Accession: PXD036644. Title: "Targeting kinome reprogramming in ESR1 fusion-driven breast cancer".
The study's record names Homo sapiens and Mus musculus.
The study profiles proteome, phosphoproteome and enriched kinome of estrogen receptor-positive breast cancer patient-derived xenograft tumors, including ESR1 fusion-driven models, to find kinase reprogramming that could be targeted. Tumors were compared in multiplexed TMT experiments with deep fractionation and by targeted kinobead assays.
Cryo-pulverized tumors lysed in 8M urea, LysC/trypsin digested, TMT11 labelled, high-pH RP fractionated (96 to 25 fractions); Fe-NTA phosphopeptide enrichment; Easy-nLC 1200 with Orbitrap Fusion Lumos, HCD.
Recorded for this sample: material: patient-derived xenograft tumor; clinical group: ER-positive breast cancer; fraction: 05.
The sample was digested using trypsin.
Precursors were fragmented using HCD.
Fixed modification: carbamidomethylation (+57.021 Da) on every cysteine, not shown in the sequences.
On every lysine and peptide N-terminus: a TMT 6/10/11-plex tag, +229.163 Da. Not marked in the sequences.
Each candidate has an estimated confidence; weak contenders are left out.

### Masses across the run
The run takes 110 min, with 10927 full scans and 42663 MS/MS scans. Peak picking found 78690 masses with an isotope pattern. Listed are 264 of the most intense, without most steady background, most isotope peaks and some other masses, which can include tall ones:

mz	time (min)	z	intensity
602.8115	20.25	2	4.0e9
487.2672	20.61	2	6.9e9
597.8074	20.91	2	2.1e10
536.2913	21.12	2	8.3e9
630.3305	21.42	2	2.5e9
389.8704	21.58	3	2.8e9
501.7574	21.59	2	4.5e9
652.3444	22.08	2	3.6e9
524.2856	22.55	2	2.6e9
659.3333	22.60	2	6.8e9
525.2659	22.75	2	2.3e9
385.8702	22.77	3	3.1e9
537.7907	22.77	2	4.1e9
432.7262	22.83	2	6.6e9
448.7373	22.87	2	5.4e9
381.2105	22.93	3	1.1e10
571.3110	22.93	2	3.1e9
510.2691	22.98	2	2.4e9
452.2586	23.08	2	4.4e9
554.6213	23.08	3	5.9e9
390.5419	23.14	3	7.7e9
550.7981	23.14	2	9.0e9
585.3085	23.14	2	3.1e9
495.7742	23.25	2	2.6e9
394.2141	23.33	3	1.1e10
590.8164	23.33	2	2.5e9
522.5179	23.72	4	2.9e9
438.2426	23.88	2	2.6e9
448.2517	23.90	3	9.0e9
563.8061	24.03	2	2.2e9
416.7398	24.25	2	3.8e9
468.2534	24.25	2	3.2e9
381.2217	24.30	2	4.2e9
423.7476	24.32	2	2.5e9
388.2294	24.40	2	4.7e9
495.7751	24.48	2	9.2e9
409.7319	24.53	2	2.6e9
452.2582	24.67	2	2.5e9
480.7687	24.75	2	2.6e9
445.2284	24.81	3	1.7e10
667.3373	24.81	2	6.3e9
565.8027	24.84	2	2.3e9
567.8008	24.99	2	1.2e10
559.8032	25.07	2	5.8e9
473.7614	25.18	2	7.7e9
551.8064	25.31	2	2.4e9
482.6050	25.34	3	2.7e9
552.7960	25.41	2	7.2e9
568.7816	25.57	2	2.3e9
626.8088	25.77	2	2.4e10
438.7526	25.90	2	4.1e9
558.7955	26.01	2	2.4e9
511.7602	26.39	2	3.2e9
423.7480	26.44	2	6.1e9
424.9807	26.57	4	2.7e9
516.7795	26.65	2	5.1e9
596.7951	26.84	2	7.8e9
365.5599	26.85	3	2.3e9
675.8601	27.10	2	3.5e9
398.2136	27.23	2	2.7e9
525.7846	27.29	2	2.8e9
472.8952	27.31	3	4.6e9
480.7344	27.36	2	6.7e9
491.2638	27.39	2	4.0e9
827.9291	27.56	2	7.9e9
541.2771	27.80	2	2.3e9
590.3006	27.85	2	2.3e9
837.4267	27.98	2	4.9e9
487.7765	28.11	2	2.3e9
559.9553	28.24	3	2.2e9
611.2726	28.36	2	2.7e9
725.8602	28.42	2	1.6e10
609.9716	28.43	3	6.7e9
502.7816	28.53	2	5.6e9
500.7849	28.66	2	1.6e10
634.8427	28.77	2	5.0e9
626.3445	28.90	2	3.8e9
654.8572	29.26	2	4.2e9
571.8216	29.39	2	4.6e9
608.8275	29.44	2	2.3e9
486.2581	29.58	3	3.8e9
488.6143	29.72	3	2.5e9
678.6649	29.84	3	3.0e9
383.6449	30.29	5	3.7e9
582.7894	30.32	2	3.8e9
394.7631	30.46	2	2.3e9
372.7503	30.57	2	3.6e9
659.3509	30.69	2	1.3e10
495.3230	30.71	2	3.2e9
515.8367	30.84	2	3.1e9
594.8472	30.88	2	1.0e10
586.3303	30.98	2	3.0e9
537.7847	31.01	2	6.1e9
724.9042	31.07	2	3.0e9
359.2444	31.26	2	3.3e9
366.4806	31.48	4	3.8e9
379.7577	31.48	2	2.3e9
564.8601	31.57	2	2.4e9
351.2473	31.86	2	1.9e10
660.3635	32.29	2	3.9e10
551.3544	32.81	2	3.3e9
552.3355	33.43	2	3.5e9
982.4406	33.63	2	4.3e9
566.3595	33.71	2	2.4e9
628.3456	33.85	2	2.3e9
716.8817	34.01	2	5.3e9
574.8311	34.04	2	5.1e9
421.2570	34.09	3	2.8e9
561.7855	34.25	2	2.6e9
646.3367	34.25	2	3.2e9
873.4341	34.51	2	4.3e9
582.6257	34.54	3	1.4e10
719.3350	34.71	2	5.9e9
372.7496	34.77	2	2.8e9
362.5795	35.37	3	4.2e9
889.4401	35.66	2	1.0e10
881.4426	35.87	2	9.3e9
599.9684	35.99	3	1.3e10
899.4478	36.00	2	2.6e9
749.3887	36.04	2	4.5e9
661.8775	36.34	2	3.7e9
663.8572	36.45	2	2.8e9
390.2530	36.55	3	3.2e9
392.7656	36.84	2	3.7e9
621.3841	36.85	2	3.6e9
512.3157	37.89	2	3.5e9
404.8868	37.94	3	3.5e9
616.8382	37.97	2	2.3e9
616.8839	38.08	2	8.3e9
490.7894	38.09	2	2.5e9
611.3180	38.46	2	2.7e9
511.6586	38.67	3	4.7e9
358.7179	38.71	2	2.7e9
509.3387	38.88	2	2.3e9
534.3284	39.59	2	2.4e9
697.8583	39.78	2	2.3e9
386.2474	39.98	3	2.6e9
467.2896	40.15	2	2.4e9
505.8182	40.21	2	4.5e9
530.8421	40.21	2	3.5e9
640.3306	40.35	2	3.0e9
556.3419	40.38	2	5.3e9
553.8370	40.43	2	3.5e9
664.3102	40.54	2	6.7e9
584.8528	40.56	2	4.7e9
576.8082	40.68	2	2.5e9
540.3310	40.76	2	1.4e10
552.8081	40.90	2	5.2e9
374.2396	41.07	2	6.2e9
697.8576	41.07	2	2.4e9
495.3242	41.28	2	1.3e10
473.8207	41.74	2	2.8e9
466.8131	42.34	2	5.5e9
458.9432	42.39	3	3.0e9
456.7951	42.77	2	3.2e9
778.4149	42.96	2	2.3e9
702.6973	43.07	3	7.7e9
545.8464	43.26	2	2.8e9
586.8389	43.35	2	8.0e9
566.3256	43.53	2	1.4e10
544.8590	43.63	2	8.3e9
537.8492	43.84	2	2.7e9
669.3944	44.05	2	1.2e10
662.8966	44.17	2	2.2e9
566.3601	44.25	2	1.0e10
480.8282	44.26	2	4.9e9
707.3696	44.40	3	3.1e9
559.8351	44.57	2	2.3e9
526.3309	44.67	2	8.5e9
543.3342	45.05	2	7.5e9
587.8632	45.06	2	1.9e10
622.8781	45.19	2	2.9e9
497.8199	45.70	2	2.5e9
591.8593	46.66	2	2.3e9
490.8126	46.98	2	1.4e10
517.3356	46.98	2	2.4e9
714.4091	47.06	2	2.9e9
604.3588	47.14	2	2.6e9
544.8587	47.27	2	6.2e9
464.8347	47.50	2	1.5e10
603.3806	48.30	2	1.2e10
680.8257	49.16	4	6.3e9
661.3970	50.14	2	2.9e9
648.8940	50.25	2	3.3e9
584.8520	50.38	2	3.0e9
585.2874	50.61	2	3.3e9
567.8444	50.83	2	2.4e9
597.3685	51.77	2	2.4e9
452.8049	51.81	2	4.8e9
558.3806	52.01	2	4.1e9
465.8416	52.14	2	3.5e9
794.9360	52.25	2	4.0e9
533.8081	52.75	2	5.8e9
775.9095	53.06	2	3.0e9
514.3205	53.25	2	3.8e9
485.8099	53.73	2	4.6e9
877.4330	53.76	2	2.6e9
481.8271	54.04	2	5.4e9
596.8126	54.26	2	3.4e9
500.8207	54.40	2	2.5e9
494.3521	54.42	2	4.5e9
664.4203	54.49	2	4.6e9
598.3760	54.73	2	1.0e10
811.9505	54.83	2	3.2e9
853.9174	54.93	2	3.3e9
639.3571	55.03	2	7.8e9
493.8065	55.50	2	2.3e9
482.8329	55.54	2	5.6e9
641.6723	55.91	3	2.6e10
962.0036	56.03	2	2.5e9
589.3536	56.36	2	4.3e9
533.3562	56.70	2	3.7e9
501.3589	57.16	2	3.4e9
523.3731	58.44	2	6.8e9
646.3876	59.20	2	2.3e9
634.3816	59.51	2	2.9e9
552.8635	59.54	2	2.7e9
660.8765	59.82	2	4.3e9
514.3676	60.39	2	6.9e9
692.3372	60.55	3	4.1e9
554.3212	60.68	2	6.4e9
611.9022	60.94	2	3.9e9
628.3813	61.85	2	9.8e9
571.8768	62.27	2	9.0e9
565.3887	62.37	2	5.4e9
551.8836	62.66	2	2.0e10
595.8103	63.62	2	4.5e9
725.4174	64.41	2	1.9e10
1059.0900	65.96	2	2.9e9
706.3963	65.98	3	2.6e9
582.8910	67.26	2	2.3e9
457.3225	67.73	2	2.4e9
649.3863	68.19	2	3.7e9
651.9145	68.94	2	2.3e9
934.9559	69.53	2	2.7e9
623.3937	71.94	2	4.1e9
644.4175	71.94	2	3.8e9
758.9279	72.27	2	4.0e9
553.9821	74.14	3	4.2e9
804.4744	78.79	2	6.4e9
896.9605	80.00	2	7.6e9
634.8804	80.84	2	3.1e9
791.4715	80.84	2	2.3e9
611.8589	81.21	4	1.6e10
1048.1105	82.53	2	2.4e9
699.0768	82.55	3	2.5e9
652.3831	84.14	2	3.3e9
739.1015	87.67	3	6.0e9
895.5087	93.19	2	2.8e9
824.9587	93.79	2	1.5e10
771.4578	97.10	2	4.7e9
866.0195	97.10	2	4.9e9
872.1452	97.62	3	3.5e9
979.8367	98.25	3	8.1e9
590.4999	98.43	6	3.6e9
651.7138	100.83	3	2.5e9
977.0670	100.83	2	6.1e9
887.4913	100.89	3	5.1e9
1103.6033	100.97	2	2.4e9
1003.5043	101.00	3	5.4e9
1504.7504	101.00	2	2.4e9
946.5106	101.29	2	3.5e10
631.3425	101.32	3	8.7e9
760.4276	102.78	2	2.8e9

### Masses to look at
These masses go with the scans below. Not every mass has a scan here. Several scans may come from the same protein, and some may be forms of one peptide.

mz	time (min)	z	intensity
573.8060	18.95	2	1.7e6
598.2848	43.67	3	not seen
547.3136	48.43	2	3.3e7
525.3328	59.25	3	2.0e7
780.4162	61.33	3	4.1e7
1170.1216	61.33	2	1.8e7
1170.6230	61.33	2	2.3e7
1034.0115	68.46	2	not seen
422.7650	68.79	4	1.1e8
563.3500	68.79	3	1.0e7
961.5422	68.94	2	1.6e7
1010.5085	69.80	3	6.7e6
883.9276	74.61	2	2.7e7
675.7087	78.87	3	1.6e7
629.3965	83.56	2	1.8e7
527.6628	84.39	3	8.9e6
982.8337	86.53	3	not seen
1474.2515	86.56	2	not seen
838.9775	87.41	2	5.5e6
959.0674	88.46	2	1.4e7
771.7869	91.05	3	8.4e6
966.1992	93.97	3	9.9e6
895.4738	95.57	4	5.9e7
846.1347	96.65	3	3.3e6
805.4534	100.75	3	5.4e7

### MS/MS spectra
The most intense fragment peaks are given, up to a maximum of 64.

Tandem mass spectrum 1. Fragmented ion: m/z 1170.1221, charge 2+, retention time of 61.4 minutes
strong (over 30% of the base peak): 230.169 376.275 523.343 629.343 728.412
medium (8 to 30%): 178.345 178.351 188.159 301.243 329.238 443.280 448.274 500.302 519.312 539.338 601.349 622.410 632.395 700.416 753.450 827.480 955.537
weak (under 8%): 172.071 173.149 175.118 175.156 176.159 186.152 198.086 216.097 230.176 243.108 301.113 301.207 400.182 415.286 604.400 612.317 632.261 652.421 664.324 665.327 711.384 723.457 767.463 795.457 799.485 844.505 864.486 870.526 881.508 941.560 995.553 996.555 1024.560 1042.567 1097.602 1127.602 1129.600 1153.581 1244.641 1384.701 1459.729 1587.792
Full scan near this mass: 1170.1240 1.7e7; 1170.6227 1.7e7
Assigned peaks:
376.275,y1
523.343,y2
622.410,y3
753.450,y4
881.508,y5
995.553,y6
1384.701,y10
329.238,b1
443.280,b2
500.302,b3
629.343,b4
728.412,b5
827.480,b6
955.537,b7
1042.567,b8
1129.600,b9
604.400,y3-H2O
864.486,y5-NH3
612.317,b4-NH3
711.384,b5-NH3
1024.560,b8-H2O
301.243,a1
415.286,a2
601.349,a4
700.416,a5
799.485,a6
172.071,internal NG
198.086,internal QS-H2O
216.097,internal QS
243.108,internal NQ
301.113,internal NGE
400.182,internal NGEV
230.169,intact tag
996.555,y6 13C
Best candidate: VNGEVVQSSNTNQMVFK (confident, 99%)
Protein: Oxaloacetate tautomerase Fahd2a, mitochondrial (Fahd2a, Q3TC72, Mus musculus) (or a close relative)

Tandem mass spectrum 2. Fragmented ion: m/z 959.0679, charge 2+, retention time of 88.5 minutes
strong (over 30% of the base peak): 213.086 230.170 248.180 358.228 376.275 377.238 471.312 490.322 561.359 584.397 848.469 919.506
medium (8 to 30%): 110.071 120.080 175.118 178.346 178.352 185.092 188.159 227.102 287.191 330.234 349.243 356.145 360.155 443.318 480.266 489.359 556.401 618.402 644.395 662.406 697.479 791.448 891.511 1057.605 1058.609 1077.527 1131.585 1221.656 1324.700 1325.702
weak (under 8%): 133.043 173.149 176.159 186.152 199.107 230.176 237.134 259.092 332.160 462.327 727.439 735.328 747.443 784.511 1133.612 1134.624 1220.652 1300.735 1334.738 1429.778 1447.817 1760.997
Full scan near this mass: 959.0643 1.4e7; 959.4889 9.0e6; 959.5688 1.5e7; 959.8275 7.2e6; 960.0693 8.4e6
Assigned peaks:
376.275,y1
489.359,y2
618.402,y3
747.443,y4
1220.652,y9
287.191,b1
358.228,b2
471.312,b3
584.397,b4
697.479,b5
784.511,b6
1057.605,b9
330.234,a2
443.318,a3
556.401,a4
230.170,intact tag
1221.656,y9 13C
Best candidate: GALLLSSGELEELK (confident, 99%)
Protein: Golgb1 protein (Golgb1, B2RWW2, Mus musculus)

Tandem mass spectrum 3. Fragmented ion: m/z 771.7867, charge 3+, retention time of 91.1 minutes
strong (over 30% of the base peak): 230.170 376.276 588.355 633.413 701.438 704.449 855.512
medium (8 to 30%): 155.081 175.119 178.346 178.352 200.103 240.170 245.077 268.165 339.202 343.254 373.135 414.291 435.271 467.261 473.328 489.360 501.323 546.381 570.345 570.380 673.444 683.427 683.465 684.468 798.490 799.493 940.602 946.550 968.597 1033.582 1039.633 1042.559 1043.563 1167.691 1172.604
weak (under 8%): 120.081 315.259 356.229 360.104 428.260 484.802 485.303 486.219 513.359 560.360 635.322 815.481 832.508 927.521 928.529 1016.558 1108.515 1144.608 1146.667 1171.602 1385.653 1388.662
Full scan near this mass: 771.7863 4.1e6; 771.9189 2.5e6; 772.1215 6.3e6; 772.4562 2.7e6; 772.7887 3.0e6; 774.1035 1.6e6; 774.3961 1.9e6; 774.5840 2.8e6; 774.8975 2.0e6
Assigned peaks:
376.276,y1
489.360,y2
546.381,y3
633.413,y4
704.449,y5
832.508,y6
946.550,y7
1033.582,y8
1146.667,y9
343.254,b1
414.291,b2
501.323,b3
588.355,b4
701.438,b5
798.490,b6
855.512,b7
968.597,b8
1039.633,b9
1167.691,b10
815.481,y6-NH3
1016.558,y8-NH3
570.345,b4-H2O
683.427,b5-H2O
315.259,a1
473.328,a3
560.360,a4
673.444,a5
940.602,a8
155.081,internal PG
200.103,internal AQ
268.165,internal LPG
339.202,internal PGLA
467.261,internal PGLAQ
230.170,intact tag
Best candidate: LASSLPGLAQISNQASGLK (confident, 99%)
Protein: KAT8 regulatory NSL complex subunit 3 (KANSL3, Q9P2N6)

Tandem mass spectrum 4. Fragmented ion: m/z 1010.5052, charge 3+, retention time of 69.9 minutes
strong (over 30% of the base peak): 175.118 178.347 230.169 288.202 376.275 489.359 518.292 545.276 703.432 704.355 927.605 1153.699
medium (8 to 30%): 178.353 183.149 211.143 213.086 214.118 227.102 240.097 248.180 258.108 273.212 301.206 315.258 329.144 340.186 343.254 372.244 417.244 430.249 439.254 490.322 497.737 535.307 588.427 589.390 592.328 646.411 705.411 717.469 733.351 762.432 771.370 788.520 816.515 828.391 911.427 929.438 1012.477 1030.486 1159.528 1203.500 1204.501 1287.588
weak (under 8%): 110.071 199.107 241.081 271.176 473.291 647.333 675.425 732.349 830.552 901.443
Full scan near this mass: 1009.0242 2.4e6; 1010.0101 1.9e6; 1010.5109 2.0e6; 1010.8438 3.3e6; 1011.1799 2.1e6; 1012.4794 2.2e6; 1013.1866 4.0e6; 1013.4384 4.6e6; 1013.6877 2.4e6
Assigned peaks:
376.275,y1
489.359,y2
588.427,y3
717.469,y4
830.552,y5
927.605,y6
1153.699,y8
301.206,b1
430.249,b2
545.276,b3
771.370,b5
828.391,b6
929.438,b7
1030.486,b8
1159.528,b9
1287.588,b10
911.427,b7-H2O
1012.477,b8-H2O
273.212,a1
901.443,a7
340.186,internal EPL
439.254,internal PLEV
230.169,intact tag
Best candidate: AEDPEGTTEQETGGSSAPEPLEVIK (confident, 99%)
Protein: Kelch domain-containing protein 4 (Klhdc4, Q921I2, Mus musculus)

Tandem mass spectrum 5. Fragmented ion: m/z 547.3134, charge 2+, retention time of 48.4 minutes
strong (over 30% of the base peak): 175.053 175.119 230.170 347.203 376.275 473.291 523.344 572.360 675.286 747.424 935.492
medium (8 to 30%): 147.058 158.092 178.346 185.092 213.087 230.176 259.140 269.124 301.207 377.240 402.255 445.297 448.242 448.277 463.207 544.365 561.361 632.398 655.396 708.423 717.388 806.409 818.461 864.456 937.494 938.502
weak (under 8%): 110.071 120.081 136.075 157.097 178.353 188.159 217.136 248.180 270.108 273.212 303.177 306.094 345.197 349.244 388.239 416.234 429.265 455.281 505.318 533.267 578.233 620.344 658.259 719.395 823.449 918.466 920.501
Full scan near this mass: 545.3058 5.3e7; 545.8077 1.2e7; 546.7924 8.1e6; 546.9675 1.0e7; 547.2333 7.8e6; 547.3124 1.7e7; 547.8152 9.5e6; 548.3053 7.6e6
Assigned peaks:
175.119,y1
347.203,y3
533.267,y5
717.388,y7
377.240,b1
448.277,b2
561.361,b3
632.398,b4
747.424,b5
818.461,b6
158.092,y1-NH3
259.140,y2-NH3
349.244,a1
120.081,imm. F
230.170,intact tag
Best candidate: FAIADATR (confident, 99%)
Protein: Interferon-induced helicase C domain-containing protein 1 (IFIH1, Q9BYX4)

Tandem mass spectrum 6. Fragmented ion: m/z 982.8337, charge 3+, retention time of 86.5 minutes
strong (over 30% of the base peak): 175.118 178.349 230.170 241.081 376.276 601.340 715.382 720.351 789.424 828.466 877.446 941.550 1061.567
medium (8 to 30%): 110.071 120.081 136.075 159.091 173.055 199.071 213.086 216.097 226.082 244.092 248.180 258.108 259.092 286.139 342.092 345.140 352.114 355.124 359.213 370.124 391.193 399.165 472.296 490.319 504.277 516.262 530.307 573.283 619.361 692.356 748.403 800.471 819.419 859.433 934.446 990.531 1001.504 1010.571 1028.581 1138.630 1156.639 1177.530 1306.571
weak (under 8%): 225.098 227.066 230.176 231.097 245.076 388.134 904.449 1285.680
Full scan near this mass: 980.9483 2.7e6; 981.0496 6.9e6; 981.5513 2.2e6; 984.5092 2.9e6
Assigned peaks:
376.276,y1
490.319,y2
619.361,y3
748.403,y4
877.446,y5
990.531,y6
1061.567,y7
359.213,b1
472.296,b2
601.340,b3
715.382,b4
828.466,b5
941.550,b6
1028.581,b7
1156.639,b8
1285.680,b9
859.433,y5-H2O
1010.571,b7-H2O
1138.630,b8-H2O
800.471,a5
216.097,internal SQ
226.082,internal EN-H2O
231.097,internal EE-CO
241.081,internal EE-H2O
244.092,internal EN
258.108,internal QE
259.092,internal EE
345.140,internal SQE
370.124,internal EEE-H2O
388.134,internal EEE
230.170,intact tag
Best candidate: ELENLLSQEEEENVALEEENK (confident, 99%)
Protein: Golgb1 protein (Golgb1, B2RWW2, Mus musculus)

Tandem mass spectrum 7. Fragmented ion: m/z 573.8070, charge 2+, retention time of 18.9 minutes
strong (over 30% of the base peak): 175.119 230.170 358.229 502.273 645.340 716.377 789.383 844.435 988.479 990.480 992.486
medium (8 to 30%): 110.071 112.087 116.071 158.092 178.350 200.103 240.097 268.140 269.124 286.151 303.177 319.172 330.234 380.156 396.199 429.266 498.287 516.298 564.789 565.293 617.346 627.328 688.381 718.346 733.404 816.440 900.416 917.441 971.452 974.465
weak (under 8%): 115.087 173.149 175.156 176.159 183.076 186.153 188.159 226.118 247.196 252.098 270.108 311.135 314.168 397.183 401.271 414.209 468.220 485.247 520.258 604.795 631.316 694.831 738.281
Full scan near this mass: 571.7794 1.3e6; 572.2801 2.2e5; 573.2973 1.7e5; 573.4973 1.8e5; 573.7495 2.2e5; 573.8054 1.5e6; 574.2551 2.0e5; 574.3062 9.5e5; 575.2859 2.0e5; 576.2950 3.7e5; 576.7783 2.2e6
Assigned peaks:
175.119,y1
303.177,y2
502.273,y4
631.316,y5
718.346,y6
789.383,y7
358.229,b1
429.266,b2
516.298,b3
645.340,b4
716.377,b5
844.435,b6
158.092,y1-NH3
286.151,y2-NH3
414.209,y3-NH3
485.247,y4-NH3
498.287,b3-H2O
627.328,b4-H2O
330.234,a1
401.271,a2
617.346,a4
688.381,a5
816.440,a6
565.293,precursor-NH3²⁺
200.103,internal AQ
112.087,imm. R-NH3
230.170,intact tag
Best candidate: QASEAQQR (confident, 99%)
Protein: Laminin subunit beta-2 (LAMB2, P55268)

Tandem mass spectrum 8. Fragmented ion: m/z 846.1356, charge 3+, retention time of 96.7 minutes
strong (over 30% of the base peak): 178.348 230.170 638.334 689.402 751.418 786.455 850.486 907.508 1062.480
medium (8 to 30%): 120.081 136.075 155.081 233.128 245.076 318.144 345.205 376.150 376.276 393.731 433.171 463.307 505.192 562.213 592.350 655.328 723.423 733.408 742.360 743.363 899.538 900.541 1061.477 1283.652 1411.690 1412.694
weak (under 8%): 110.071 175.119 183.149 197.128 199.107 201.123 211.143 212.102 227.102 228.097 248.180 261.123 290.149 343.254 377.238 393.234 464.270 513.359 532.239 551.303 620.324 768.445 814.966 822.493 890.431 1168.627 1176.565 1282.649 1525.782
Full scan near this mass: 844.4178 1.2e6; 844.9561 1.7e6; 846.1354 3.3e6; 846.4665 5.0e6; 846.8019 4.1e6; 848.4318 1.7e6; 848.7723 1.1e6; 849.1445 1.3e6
Assigned peaks:
376.276,y1
463.307,y2
592.350,y3
689.402,y4
345.205,y4²⁺
786.455,y5
393.731,y5²⁺
899.538,y6
377.238,b1
464.270,b2
551.303,b3
638.334,b4
751.418,b5
850.486,b6
907.508,b7
1282.649,b10
1411.690,b11
768.445,y5-H2O
620.324,b4-H2O
733.408,b5-H2O
723.423,a5
822.493,a6
155.081,internal GP
183.149,internal LP-CO
199.107,internal PE-CO
201.123,internal SI
211.143,internal LP
227.102,internal PE
233.128,internal PY-CO
245.076,internal DE
261.123,internal PY
318.144,internal GPY
376.150,internal PYD
433.171,internal GPYD
505.192,internal PYDE
120.081,imm. F
136.075,imm. Y
230.170,intact tag
900.541,y6 13C
Best candidate: FSSSIVGPYDEIILPPESK (confident, 99%)
Protein: Oxaloacetate tautomerase Fahd2a, mitochondrial (Fahd2a, Q3TC72, Mus musculus)

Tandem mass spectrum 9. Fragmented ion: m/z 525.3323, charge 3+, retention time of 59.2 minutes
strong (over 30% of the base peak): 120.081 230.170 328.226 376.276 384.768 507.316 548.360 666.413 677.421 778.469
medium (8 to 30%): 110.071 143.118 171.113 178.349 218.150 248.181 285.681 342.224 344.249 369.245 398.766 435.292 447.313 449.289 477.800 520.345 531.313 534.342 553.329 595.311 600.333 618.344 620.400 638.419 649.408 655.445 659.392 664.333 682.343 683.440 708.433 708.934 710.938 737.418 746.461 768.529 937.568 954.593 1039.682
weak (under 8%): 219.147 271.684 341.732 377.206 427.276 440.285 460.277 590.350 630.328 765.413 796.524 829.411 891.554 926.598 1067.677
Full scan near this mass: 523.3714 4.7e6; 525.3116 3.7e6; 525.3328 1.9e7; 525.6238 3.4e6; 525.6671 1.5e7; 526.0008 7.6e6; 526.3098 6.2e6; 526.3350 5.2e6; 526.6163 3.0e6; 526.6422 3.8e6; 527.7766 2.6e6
Assigned peaks:
376.276,y1
507.316,y2
620.400,y3
677.421,y4
778.469,y5
891.554,y6
285.681,b3²⁺
683.440,b4
342.224,b4²⁺
796.524,b5
398.766,b5²⁺
449.289,b6²⁺
954.593,b7
477.800,b7²⁺
1067.677,b8
534.342,b8²⁺
553.329,b3-NH3
666.413,b4-NH3
440.285,b6-H2O²⁺
937.568,b7-NH3
655.445,a4
768.529,a5
926.598,a7
1039.682,a8
143.118,internal GI-CO
171.113,internal GI
230.170,intact tag
Best candidate: RPSLITGIMK (confident, 99%)
Protein: Glutathione S-transferase kappa 1 (GSTK1, Q9Y2Q3)

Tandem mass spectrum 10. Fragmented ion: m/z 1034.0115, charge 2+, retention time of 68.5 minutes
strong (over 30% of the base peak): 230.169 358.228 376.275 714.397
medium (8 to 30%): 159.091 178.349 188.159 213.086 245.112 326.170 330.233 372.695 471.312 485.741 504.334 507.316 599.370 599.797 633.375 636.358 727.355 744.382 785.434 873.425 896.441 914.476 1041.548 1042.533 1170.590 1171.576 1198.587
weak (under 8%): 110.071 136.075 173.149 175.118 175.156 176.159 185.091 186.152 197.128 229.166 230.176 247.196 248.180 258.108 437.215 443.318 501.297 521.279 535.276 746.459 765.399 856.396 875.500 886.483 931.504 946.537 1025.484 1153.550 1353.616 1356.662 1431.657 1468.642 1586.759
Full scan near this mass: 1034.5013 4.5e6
Assigned peaks:
376.275,y1
507.316,y2
636.358,y3
765.399,y4
896.441,y5
1025.484,y6
1153.550,y7
1353.616,y9
1468.642,y10
358.228,b1
471.312,b2
599.370,b3
714.397,b4
785.434,b5
914.476,b6
1042.533,b7
1171.576,b8
1431.657,b10
330.233,a1
443.318,a2
886.483,a6
230.169,intact tag
Best candidate: QLQDAEQEMEEMK (confident, 99%)
Protein: Golgb1 protein (Golgb1, B2RWW2, Mus musculus)

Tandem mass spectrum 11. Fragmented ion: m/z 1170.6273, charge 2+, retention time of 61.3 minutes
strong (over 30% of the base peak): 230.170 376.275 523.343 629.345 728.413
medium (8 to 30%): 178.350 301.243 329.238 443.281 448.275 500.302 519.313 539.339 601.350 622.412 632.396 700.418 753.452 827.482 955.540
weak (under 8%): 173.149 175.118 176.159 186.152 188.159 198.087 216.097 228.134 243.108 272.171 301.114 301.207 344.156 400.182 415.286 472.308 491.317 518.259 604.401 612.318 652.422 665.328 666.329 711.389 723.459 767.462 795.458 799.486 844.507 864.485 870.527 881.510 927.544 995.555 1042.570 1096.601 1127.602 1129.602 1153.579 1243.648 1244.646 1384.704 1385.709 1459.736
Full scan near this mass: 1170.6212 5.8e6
Assigned peaks:
376.275,y1
523.343,y2
622.412,y3
753.452,y4
881.510,y5
995.555,y6
1096.601,y7
1384.704,y10
329.238,b1
443.281,b2
500.302,b3
629.345,b4
728.413,b5
827.482,b6
955.540,b7
1042.570,b8
1129.602,b9
1243.648,b10
604.401,y3-H2O
864.485,y5-NH3
612.318,b4-NH3
711.389,b5-NH3
301.243,a1
415.286,a2
472.308,a3
601.350,a4
700.418,a5
799.486,a6
927.544,a7
198.087,internal QS-H2O
216.097,internal QS
228.134,internal VQ
243.108,internal NQ
301.114,internal NGE
344.156,internal TNQ
400.182,internal NGEV
230.170,intact tag
1244.646,b10 13C
1385.709,y10 13C
Best candidate: VNGEVVQSSNTNQMVFK via the M+1 peak (confident, 99%)
Protein: Oxaloacetate tautomerase Fahd2a, mitochondrial (Fahd2a, Q3TC72, Mus musculus) (or a close relative)

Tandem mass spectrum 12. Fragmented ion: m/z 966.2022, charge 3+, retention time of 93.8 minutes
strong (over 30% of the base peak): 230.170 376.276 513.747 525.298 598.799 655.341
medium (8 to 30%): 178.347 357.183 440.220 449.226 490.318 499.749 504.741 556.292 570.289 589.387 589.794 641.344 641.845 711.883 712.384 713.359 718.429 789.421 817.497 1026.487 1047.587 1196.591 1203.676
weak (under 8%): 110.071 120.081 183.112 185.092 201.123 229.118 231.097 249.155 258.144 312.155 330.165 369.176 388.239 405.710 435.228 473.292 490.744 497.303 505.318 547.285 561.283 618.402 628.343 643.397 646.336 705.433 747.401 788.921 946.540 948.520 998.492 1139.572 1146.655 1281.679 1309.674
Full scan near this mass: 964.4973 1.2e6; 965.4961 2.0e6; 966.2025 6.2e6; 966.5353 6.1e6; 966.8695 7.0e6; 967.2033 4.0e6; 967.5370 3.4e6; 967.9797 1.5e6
Assigned peaks:
376.276,y1
490.318,y2
589.387,y3
718.429,y4
817.497,y5
946.540,y6
1047.587,y7
1146.655,y8
1203.676,y9
388.239,b2
525.298,b3
713.359,b5
357.183,b5²⁺
405.710,b6²⁺
449.226,b7²⁺
1026.487,b8
513.747,b8²⁺
1139.572,b9
570.289,b9²⁺
1196.591,b10
598.799,b10²⁺
1309.674,b11
655.341,b11²⁺
711.883,b12²⁺
747.401,b13²⁺
473.292,y2-NH3
440.220,b7-H2O²⁺
504.741,b8-H2O²⁺
561.283,b9-H2O²⁺
589.794,b10-H2O²⁺
646.336,b11-H2O²⁺
788.921,b14-H2O²⁺
497.303,a3
998.492,a8
1281.679,a11
183.112,internal TV-H2O
185.092,internal PS
201.123,internal TV
229.118,internal EV
231.097,internal TE
258.144,internal TVG
312.155,internal SEI-H2O
330.165,internal SEI
110.071,imm. H
230.170,intact tag
712.384,b12²⁺ 13C
789.421,b14-H2O²⁺ 13C
Best candidate: GTHMGPSEIGLLATVGVTEVEVNK (confident, 99%)
Protein: Gephyrin (GPHN, Q9NQX3)

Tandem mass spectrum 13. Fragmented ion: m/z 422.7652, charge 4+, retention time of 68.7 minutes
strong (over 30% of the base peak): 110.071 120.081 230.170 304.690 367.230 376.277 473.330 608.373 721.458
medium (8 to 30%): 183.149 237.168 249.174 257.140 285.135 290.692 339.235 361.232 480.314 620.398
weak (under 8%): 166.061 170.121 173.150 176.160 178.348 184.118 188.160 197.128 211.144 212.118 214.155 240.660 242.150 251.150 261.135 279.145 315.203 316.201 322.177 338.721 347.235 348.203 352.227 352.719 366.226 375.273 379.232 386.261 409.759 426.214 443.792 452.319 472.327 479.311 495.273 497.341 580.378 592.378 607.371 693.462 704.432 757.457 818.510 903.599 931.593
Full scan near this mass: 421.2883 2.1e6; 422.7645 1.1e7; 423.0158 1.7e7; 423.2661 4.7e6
Assigned peaks:
376.277,y1
473.330,y2
237.168,y2²⁺
620.398,y3
757.457,y4
379.232,y4²⁺
367.230,b1
184.118,b1²⁺
480.314,b2
240.660,b2²⁺
608.373,b3
304.690,b3²⁺
721.458,b4
361.232,b4²⁺
818.510,b5
409.759,b5²⁺
931.593,b6
704.432,b4-NH3
352.227,b4-H2O²⁺
352.719,b4-NH3²⁺
339.235,a1
452.319,a2
580.378,a3
693.462,a4
903.599,a6
183.149,internal IP-CO
211.144,internal IP
214.155,internal LQ-CO
242.150,internal LQ
251.150,internal IH
257.140,internal HF-CO
285.135,internal HF
348.203,internal PIH
495.273,internal PIHF
110.071,imm. H
120.081,imm. F
230.170,intact tag
Best candidate: HLQIPIHFPK (confident, 99%)
Protein: Glutathione S-transferase kappa 1 (GSTK1, Q9Y2Q3)

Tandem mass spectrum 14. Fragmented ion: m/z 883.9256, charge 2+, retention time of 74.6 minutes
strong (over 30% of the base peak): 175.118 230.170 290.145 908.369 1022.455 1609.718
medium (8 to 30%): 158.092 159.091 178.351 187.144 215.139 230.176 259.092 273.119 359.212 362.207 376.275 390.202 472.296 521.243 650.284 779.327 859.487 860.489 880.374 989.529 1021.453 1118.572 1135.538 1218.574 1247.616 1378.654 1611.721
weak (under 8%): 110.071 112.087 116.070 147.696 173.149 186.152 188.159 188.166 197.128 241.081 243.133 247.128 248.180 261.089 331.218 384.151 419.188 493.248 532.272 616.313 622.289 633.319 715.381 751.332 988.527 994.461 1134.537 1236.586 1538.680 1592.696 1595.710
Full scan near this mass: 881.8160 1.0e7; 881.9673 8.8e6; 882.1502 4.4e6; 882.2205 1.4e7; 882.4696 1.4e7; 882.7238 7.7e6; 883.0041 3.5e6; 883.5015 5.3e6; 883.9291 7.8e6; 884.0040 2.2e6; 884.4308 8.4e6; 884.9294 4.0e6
Assigned peaks:
175.118,y1
290.145,y2
419.188,y3
532.272,y4
633.319,y5
859.487,y7
988.527,y8
390.202,b1
521.243,b2
650.284,b3
779.327,b4
908.369,b5
1021.453,b6
1134.537,b7
158.092,y1-NH3
273.119,y2-NH3
362.207,a1
493.248,a2
622.289,a3
751.332,a4
880.374,a5
187.144,internal LT-CO
197.128,internal LT-H2O
215.139,internal LT
241.081,internal EE-H2O
243.133,internal EL
259.092,internal EE
261.089,internal ME
112.087,imm. R-NH3
230.170,intact tag
860.489,y7 13C
Best candidate: CMEEELLTIEDR (confident, 99%)
Protein: Interferon-induced helicase C domain-containing protein 1 (IFIH1, Q9BYX4)

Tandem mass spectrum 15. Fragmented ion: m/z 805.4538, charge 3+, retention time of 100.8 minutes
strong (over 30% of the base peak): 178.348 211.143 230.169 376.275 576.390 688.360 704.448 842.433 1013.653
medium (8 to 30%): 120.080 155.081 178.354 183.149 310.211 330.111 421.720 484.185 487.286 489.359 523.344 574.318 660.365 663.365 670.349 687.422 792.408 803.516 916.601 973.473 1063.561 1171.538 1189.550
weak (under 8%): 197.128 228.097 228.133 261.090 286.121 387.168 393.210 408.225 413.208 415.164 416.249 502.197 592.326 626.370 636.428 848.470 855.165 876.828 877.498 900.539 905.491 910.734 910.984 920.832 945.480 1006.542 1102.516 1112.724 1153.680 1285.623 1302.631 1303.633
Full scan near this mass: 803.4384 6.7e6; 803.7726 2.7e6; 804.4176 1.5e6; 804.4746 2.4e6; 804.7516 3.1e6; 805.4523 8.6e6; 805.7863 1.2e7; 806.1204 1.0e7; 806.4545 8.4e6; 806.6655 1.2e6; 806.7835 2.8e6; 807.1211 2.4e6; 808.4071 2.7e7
Assigned peaks:
376.275,y1
489.359,y2
576.390,y3
704.448,y4
803.516,y5
916.601,y6
1013.653,y7
1112.724,y8
416.249,b1
487.286,b2
574.318,b3
688.360,b4
842.433,b6
973.473,b7
1102.516,b8
1189.550,b9
1302.631,b10
687.422,y4-NH3
670.349,b4-H2O
1171.538,b9-H2O
660.365,a4
945.480,a7
155.081,internal PG
183.149,internal PL-CO
197.128,internal VP
211.143,internal PL
228.133,internal VQ
261.090,internal ME
286.121,internal PGM
310.211,internal LVP
415.164,internal PGME
502.197,internal PGMES
230.169,intact tag
1303.633,b10 13C
Best candidate: WASNPGMESLVPLVQSLK (confident, 99%)
Protein: UPF0489 protein C5orf22 (C5orf22, Q49AR2) (or a close relative)
Another precursor seems to contribute: NTFAEITGLSPGVTYLFK/3 at m/z 806.12, with y2 523.344, b3 592.326, y3 636.428, b4 663.365, b5 792.408, y5 900.539, b6 905.491, b7 1006.542, b8 1063.561, y8 1153.680

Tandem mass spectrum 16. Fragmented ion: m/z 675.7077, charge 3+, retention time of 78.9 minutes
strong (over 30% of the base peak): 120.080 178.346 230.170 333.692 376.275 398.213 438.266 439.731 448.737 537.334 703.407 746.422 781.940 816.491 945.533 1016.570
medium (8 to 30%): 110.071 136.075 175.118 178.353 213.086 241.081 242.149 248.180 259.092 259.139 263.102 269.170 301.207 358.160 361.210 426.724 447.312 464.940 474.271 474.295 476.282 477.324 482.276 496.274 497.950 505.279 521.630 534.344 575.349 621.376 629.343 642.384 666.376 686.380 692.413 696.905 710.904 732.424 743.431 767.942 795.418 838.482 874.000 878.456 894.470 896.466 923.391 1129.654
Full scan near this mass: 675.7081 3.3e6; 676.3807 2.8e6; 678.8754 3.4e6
Assigned peaks:
175.118,y1
476.282,y4
575.349,y5
703.407,y6
816.491,y7
945.533,y8
1016.570,y9
1129.654,y10
301.207,b1
438.266,b2
537.334,b3
269.170,b3²⁺
666.376,b4
333.692,b4²⁺
795.418,b5
398.213,b5²⁺
896.466,b6
448.737,b6²⁺
505.279,b7²⁺
259.139,y2-NH3
686.380,y6-NH3
878.456,b6-H2O
439.731,b6-H2O²⁺
496.274,b7-H2O²⁺
241.081,internal EE-H2O
242.149,internal IQ
259.092,internal EE
358.160,internal VEE
110.071,imm. H
230.170,intact tag
Best candidate: AHVEETLAEIQVSLTR (confident, 99%)
Protein: Golgb1 protein (Golgb1, B2RWW2, Mus musculus)

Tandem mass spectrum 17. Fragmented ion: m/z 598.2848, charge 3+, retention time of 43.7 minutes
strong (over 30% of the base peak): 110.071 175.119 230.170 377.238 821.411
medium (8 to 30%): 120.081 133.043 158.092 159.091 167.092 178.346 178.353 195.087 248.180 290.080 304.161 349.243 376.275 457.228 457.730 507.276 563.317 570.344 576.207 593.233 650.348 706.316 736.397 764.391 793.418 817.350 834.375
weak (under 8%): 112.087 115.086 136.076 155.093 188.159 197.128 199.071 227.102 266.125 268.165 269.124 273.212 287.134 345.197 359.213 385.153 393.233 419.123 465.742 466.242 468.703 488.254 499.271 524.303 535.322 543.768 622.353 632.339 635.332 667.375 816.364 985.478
Assigned peaks:
175.119,y1
304.161,y2
593.233,y4
706.316,y5
834.375,y6
377.238,b1
563.317,b2
650.348,b3
764.391,b4
821.411,b5
543.768,b7²⁺
158.092,y1-NH3
287.134,y2-NH3
576.207,y4-NH3
816.364,y6-H2O
817.350,y6-NH3
632.339,b3-H2O
349.243,a1
535.322,a2
622.353,a3
736.397,a4
793.418,a5
167.092,internal GH-CO
195.087,internal GH
266.125,internal HQ
290.080,internal CE
419.123,internal CEE
110.071,imm. H
112.087,imm. R-NH3
120.081,imm. F
133.043,imm. C(cam)
159.091,imm. W
230.170,intact tag
Best candidate: FWSNGHQLCEER via the M+1 peak (confident, 99%)
Protein: Nonsense-mediated mRNA decay factor SMG8 (SMG8, Q8ND04)

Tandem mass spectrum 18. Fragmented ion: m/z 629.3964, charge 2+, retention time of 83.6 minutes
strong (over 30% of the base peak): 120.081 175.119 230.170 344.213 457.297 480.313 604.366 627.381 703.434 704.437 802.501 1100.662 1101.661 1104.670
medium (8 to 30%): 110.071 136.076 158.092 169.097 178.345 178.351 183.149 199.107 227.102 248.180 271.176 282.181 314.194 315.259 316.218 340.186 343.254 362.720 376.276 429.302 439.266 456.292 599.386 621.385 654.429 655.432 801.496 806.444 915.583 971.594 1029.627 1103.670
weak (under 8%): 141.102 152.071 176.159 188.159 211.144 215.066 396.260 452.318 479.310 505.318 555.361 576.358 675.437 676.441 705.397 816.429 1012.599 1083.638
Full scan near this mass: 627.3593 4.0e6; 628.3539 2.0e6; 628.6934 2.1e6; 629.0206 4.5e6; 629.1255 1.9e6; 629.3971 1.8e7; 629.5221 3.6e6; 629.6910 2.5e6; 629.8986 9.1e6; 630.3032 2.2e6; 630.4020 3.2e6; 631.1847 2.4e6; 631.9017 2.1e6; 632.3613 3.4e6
Assigned peaks:
175.119,y1
456.292,y4
555.361,y5
654.429,y6
801.496,y7
344.213,b1
457.297,b2
604.366,b3
703.434,b4
802.501,b5
158.092,y1-NH3
271.176,y2-NH3
439.266,y4-NH3
316.218,a1
429.302,a2
675.437,a4
282.181,internal PAL
120.081,imm. F
230.170,intact tag
Best candidate: NLFVVPALR (confident, 99%)
Protein: Gephyrin (GPHN, Q9NQX3)

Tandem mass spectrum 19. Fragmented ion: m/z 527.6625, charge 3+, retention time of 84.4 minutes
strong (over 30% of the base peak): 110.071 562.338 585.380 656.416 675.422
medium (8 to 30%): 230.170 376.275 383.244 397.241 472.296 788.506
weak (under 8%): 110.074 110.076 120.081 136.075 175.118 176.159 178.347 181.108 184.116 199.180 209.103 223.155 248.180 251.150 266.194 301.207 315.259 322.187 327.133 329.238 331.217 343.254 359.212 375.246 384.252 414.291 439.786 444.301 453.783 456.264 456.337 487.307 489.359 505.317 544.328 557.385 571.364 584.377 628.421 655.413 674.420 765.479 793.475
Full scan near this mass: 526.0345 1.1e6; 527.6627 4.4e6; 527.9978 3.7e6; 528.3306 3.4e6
Assigned peaks:
376.275,y1
505.317,y2
562.338,y3
675.422,y4
788.506,y5
359.212,b1
472.296,b2
585.380,b3
656.416,b4
793.475,b5
397.241,b5²⁺
453.783,b6²⁺
487.307,y2-H2O
544.328,y3-H2O
331.217,a1
444.301,a2
557.385,a3
628.421,a4
765.479,a5
181.108,internal AH-CO
209.103,internal AH
223.155,internal HL-CO
251.150,internal HL
322.187,internal LAH
110.071,imm. H
230.170,intact tag
Best candidate: ELLAHLLGEK (confident, 99%)
Protein: Glutathione S-transferase kappa 1 (GSTK1, Q9Y2Q3)

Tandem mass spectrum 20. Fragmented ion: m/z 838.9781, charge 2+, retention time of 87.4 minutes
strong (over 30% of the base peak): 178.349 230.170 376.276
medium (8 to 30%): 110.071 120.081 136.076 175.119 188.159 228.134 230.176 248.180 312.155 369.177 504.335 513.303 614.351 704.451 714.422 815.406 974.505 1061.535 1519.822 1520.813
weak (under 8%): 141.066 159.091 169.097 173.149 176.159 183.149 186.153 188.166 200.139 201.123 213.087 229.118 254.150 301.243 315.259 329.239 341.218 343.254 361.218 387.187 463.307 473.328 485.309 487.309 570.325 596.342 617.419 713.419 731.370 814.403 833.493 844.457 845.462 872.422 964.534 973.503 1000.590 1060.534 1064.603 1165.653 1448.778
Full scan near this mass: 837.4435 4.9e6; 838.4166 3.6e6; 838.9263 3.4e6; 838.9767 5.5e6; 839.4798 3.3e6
Assigned peaks:
376.276,y1
504.335,y2
617.419,y3
704.451,y4
833.493,y5
964.534,y6
513.303,b2
614.351,b3
713.419,b4
844.457,b5
973.503,b6
1060.534,b7
487.309,y2-NH3
596.342,b3-H2O
485.309,a2
159.091,imm. W
230.170,intact tag
845.462,b5 13C
Best candidate: PWTVMESLQK (confident, 99%)
Protein: Cytoplasmic dynein 1 light intermediate chain 2 (DYNC1LI2, O43237)

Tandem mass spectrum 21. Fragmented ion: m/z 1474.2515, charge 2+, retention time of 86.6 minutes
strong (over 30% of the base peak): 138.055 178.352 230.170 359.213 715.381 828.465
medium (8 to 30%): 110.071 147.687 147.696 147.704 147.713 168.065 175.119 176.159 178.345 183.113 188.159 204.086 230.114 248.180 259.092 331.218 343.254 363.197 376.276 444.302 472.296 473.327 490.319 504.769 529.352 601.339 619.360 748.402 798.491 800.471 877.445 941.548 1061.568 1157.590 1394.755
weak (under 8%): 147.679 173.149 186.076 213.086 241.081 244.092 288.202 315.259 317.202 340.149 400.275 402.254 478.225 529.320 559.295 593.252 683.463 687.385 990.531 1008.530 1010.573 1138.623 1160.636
Assigned peaks:
376.276,y1
490.319,y2
619.360,y3
748.402,y4
877.445,y5
990.531,y6
1061.568,y7
1160.636,y8
359.213,b1
472.296,b2
601.339,b3
715.381,b4
828.465,b5
941.548,b6
1010.573,b7-H2O
1138.623,b8-H2O
331.218,a1
444.302,a2
687.385,a4
800.471,a5
230.170,intact tag
Best candidate: ELENLLSQEEEENVALEEENK via the M+1 peak (probable, 95%)
Protein: Golgb1 protein (Golgb1, B2RWW2, Mus musculus)

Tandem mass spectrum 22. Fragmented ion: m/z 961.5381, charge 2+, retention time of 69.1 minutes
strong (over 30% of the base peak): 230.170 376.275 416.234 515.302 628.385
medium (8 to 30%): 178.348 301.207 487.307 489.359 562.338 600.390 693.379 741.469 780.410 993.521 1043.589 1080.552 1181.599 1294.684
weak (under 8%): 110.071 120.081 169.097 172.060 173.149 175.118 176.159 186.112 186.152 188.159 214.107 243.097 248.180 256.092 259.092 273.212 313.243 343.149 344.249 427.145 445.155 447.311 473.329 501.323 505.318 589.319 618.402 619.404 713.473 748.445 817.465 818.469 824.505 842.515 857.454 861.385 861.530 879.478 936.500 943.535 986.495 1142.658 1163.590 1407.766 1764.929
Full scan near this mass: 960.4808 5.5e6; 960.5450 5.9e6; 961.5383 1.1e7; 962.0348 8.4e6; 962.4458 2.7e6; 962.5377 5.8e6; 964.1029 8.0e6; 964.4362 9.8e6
Assigned peaks:
376.275,y1
505.318,y2
562.338,y3
693.379,y4
780.410,y5
879.478,y6
936.500,y7
993.521,y8
1080.552,y9
1181.599,y10
1294.684,y11
1407.766,y12
301.207,b1
416.234,b2
515.302,b3
628.385,b4
741.469,b5
842.515,b6
1043.589,b9
1142.658,b10
1163.590,y10-H2O
824.505,b6-H2O
273.212,a1
487.307,a3
600.390,a4
713.473,a5
230.170,intact tag
Best candidate: ADVIITSGGVSMGEK (confident, 99%)
Protein: Gephyrin (GPHN, Q9NQX3)

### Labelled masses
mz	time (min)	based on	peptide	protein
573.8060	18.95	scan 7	QASEAQQR	LAMB2
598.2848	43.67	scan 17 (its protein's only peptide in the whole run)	FWSNGHQLCEER via the M+1 peak	SMG8 (rests on one peptide)
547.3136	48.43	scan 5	FAIADATR	IFIH1
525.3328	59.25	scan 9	RPSLITGIMK	GSTK1
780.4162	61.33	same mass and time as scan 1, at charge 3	VNGEVVQSSNTNQMVFK	Fahd2a (or a close relative)
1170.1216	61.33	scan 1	VNGEVVQSSNTNQMVFK	Fahd2a (or a close relative)
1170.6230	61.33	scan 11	VNGEVVQSSNTNQMVFK via the M+1 peak	Fahd2a (or a close relative)
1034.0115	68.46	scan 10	QLQDAEQEMEEMK	Golgb1
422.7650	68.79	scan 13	HLQIPIHFPK	GSTK1
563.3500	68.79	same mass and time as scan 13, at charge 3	HLQIPIHFPK	GSTK1
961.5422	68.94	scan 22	ADVIITSGGVSMGEK	GPHN
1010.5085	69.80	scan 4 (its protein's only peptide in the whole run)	AEDPEGTTEQETGGSSAPEPLEVIK	Klhdc4 (rests on one peptide)
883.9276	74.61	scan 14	CMEEELLTIEDR	IFIH1
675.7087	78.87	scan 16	AHVEETLAEIQVSLTR	Golgb1
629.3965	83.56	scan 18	NLFVVPALR	GPHN
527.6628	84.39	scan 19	ELLAHLLGEK	GSTK1
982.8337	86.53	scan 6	ELENLLSQEEEENVALEEENK	Golgb1
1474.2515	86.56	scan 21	ELENLLSQEEEENVALEEENK via the M+1 peak	Golgb1
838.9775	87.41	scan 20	PWTVMESLQK	DYNC1LI2
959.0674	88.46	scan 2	GALLLSSGELEELK	Golgb1
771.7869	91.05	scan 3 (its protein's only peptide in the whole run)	LASSLPGLAQISNQASGLK	KANSL3 (rests on one peptide)
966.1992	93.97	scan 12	GTHMGPSEIGLLATVGVTEVEVNK	GPHN
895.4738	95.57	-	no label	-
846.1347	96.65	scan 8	FSSSIVGPYDEIILPPESK	Fahd2a
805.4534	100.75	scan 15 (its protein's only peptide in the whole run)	WASNPGMESLVPLVQSLK	C5orf22 (or a close relative) (rests on one peptide)

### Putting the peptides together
- Scans 1, 8 and 11: 2 peptides of Oxaloacetate tautomerase Fahd2a, mitochondrial (Fahd2a, Q3TC72, Mus musculus). These scans cover residues 136-154 and 238-254 of its 313 residues. 1 of the peptides could also come from a close relative.
- Scans 2, 6, 10, 16 and 21: 4 peptides of Golgb1 protein (Golgb1, B2RWW2, Mus musculus). These scans cover residues 493-506, 1652-1664, 2141-2156 and 2400-2420 of its 3238 residues.
- Scans 5 and 14: 2 peptides of Interferon-induced helicase C domain-containing protein 1 (IFIH1, Q9BYX4). These scans cover residues 138-149 and 539-546 of its 1025 residues.
- Scans 9, 13 and 19: 3 peptides of Glutathione S-transferase kappa 1 (GSTK1, Q9Y2Q3). These scans cover residues 40-49, 76-85 and 204-213 of its 226 residues.
- Scans 12, 18 and 22: 3 peptides of Gephyrin (GPHN, Q9NQX3). These scans cover residues 474-497, 565-579 and 636-644 of its 736 residues.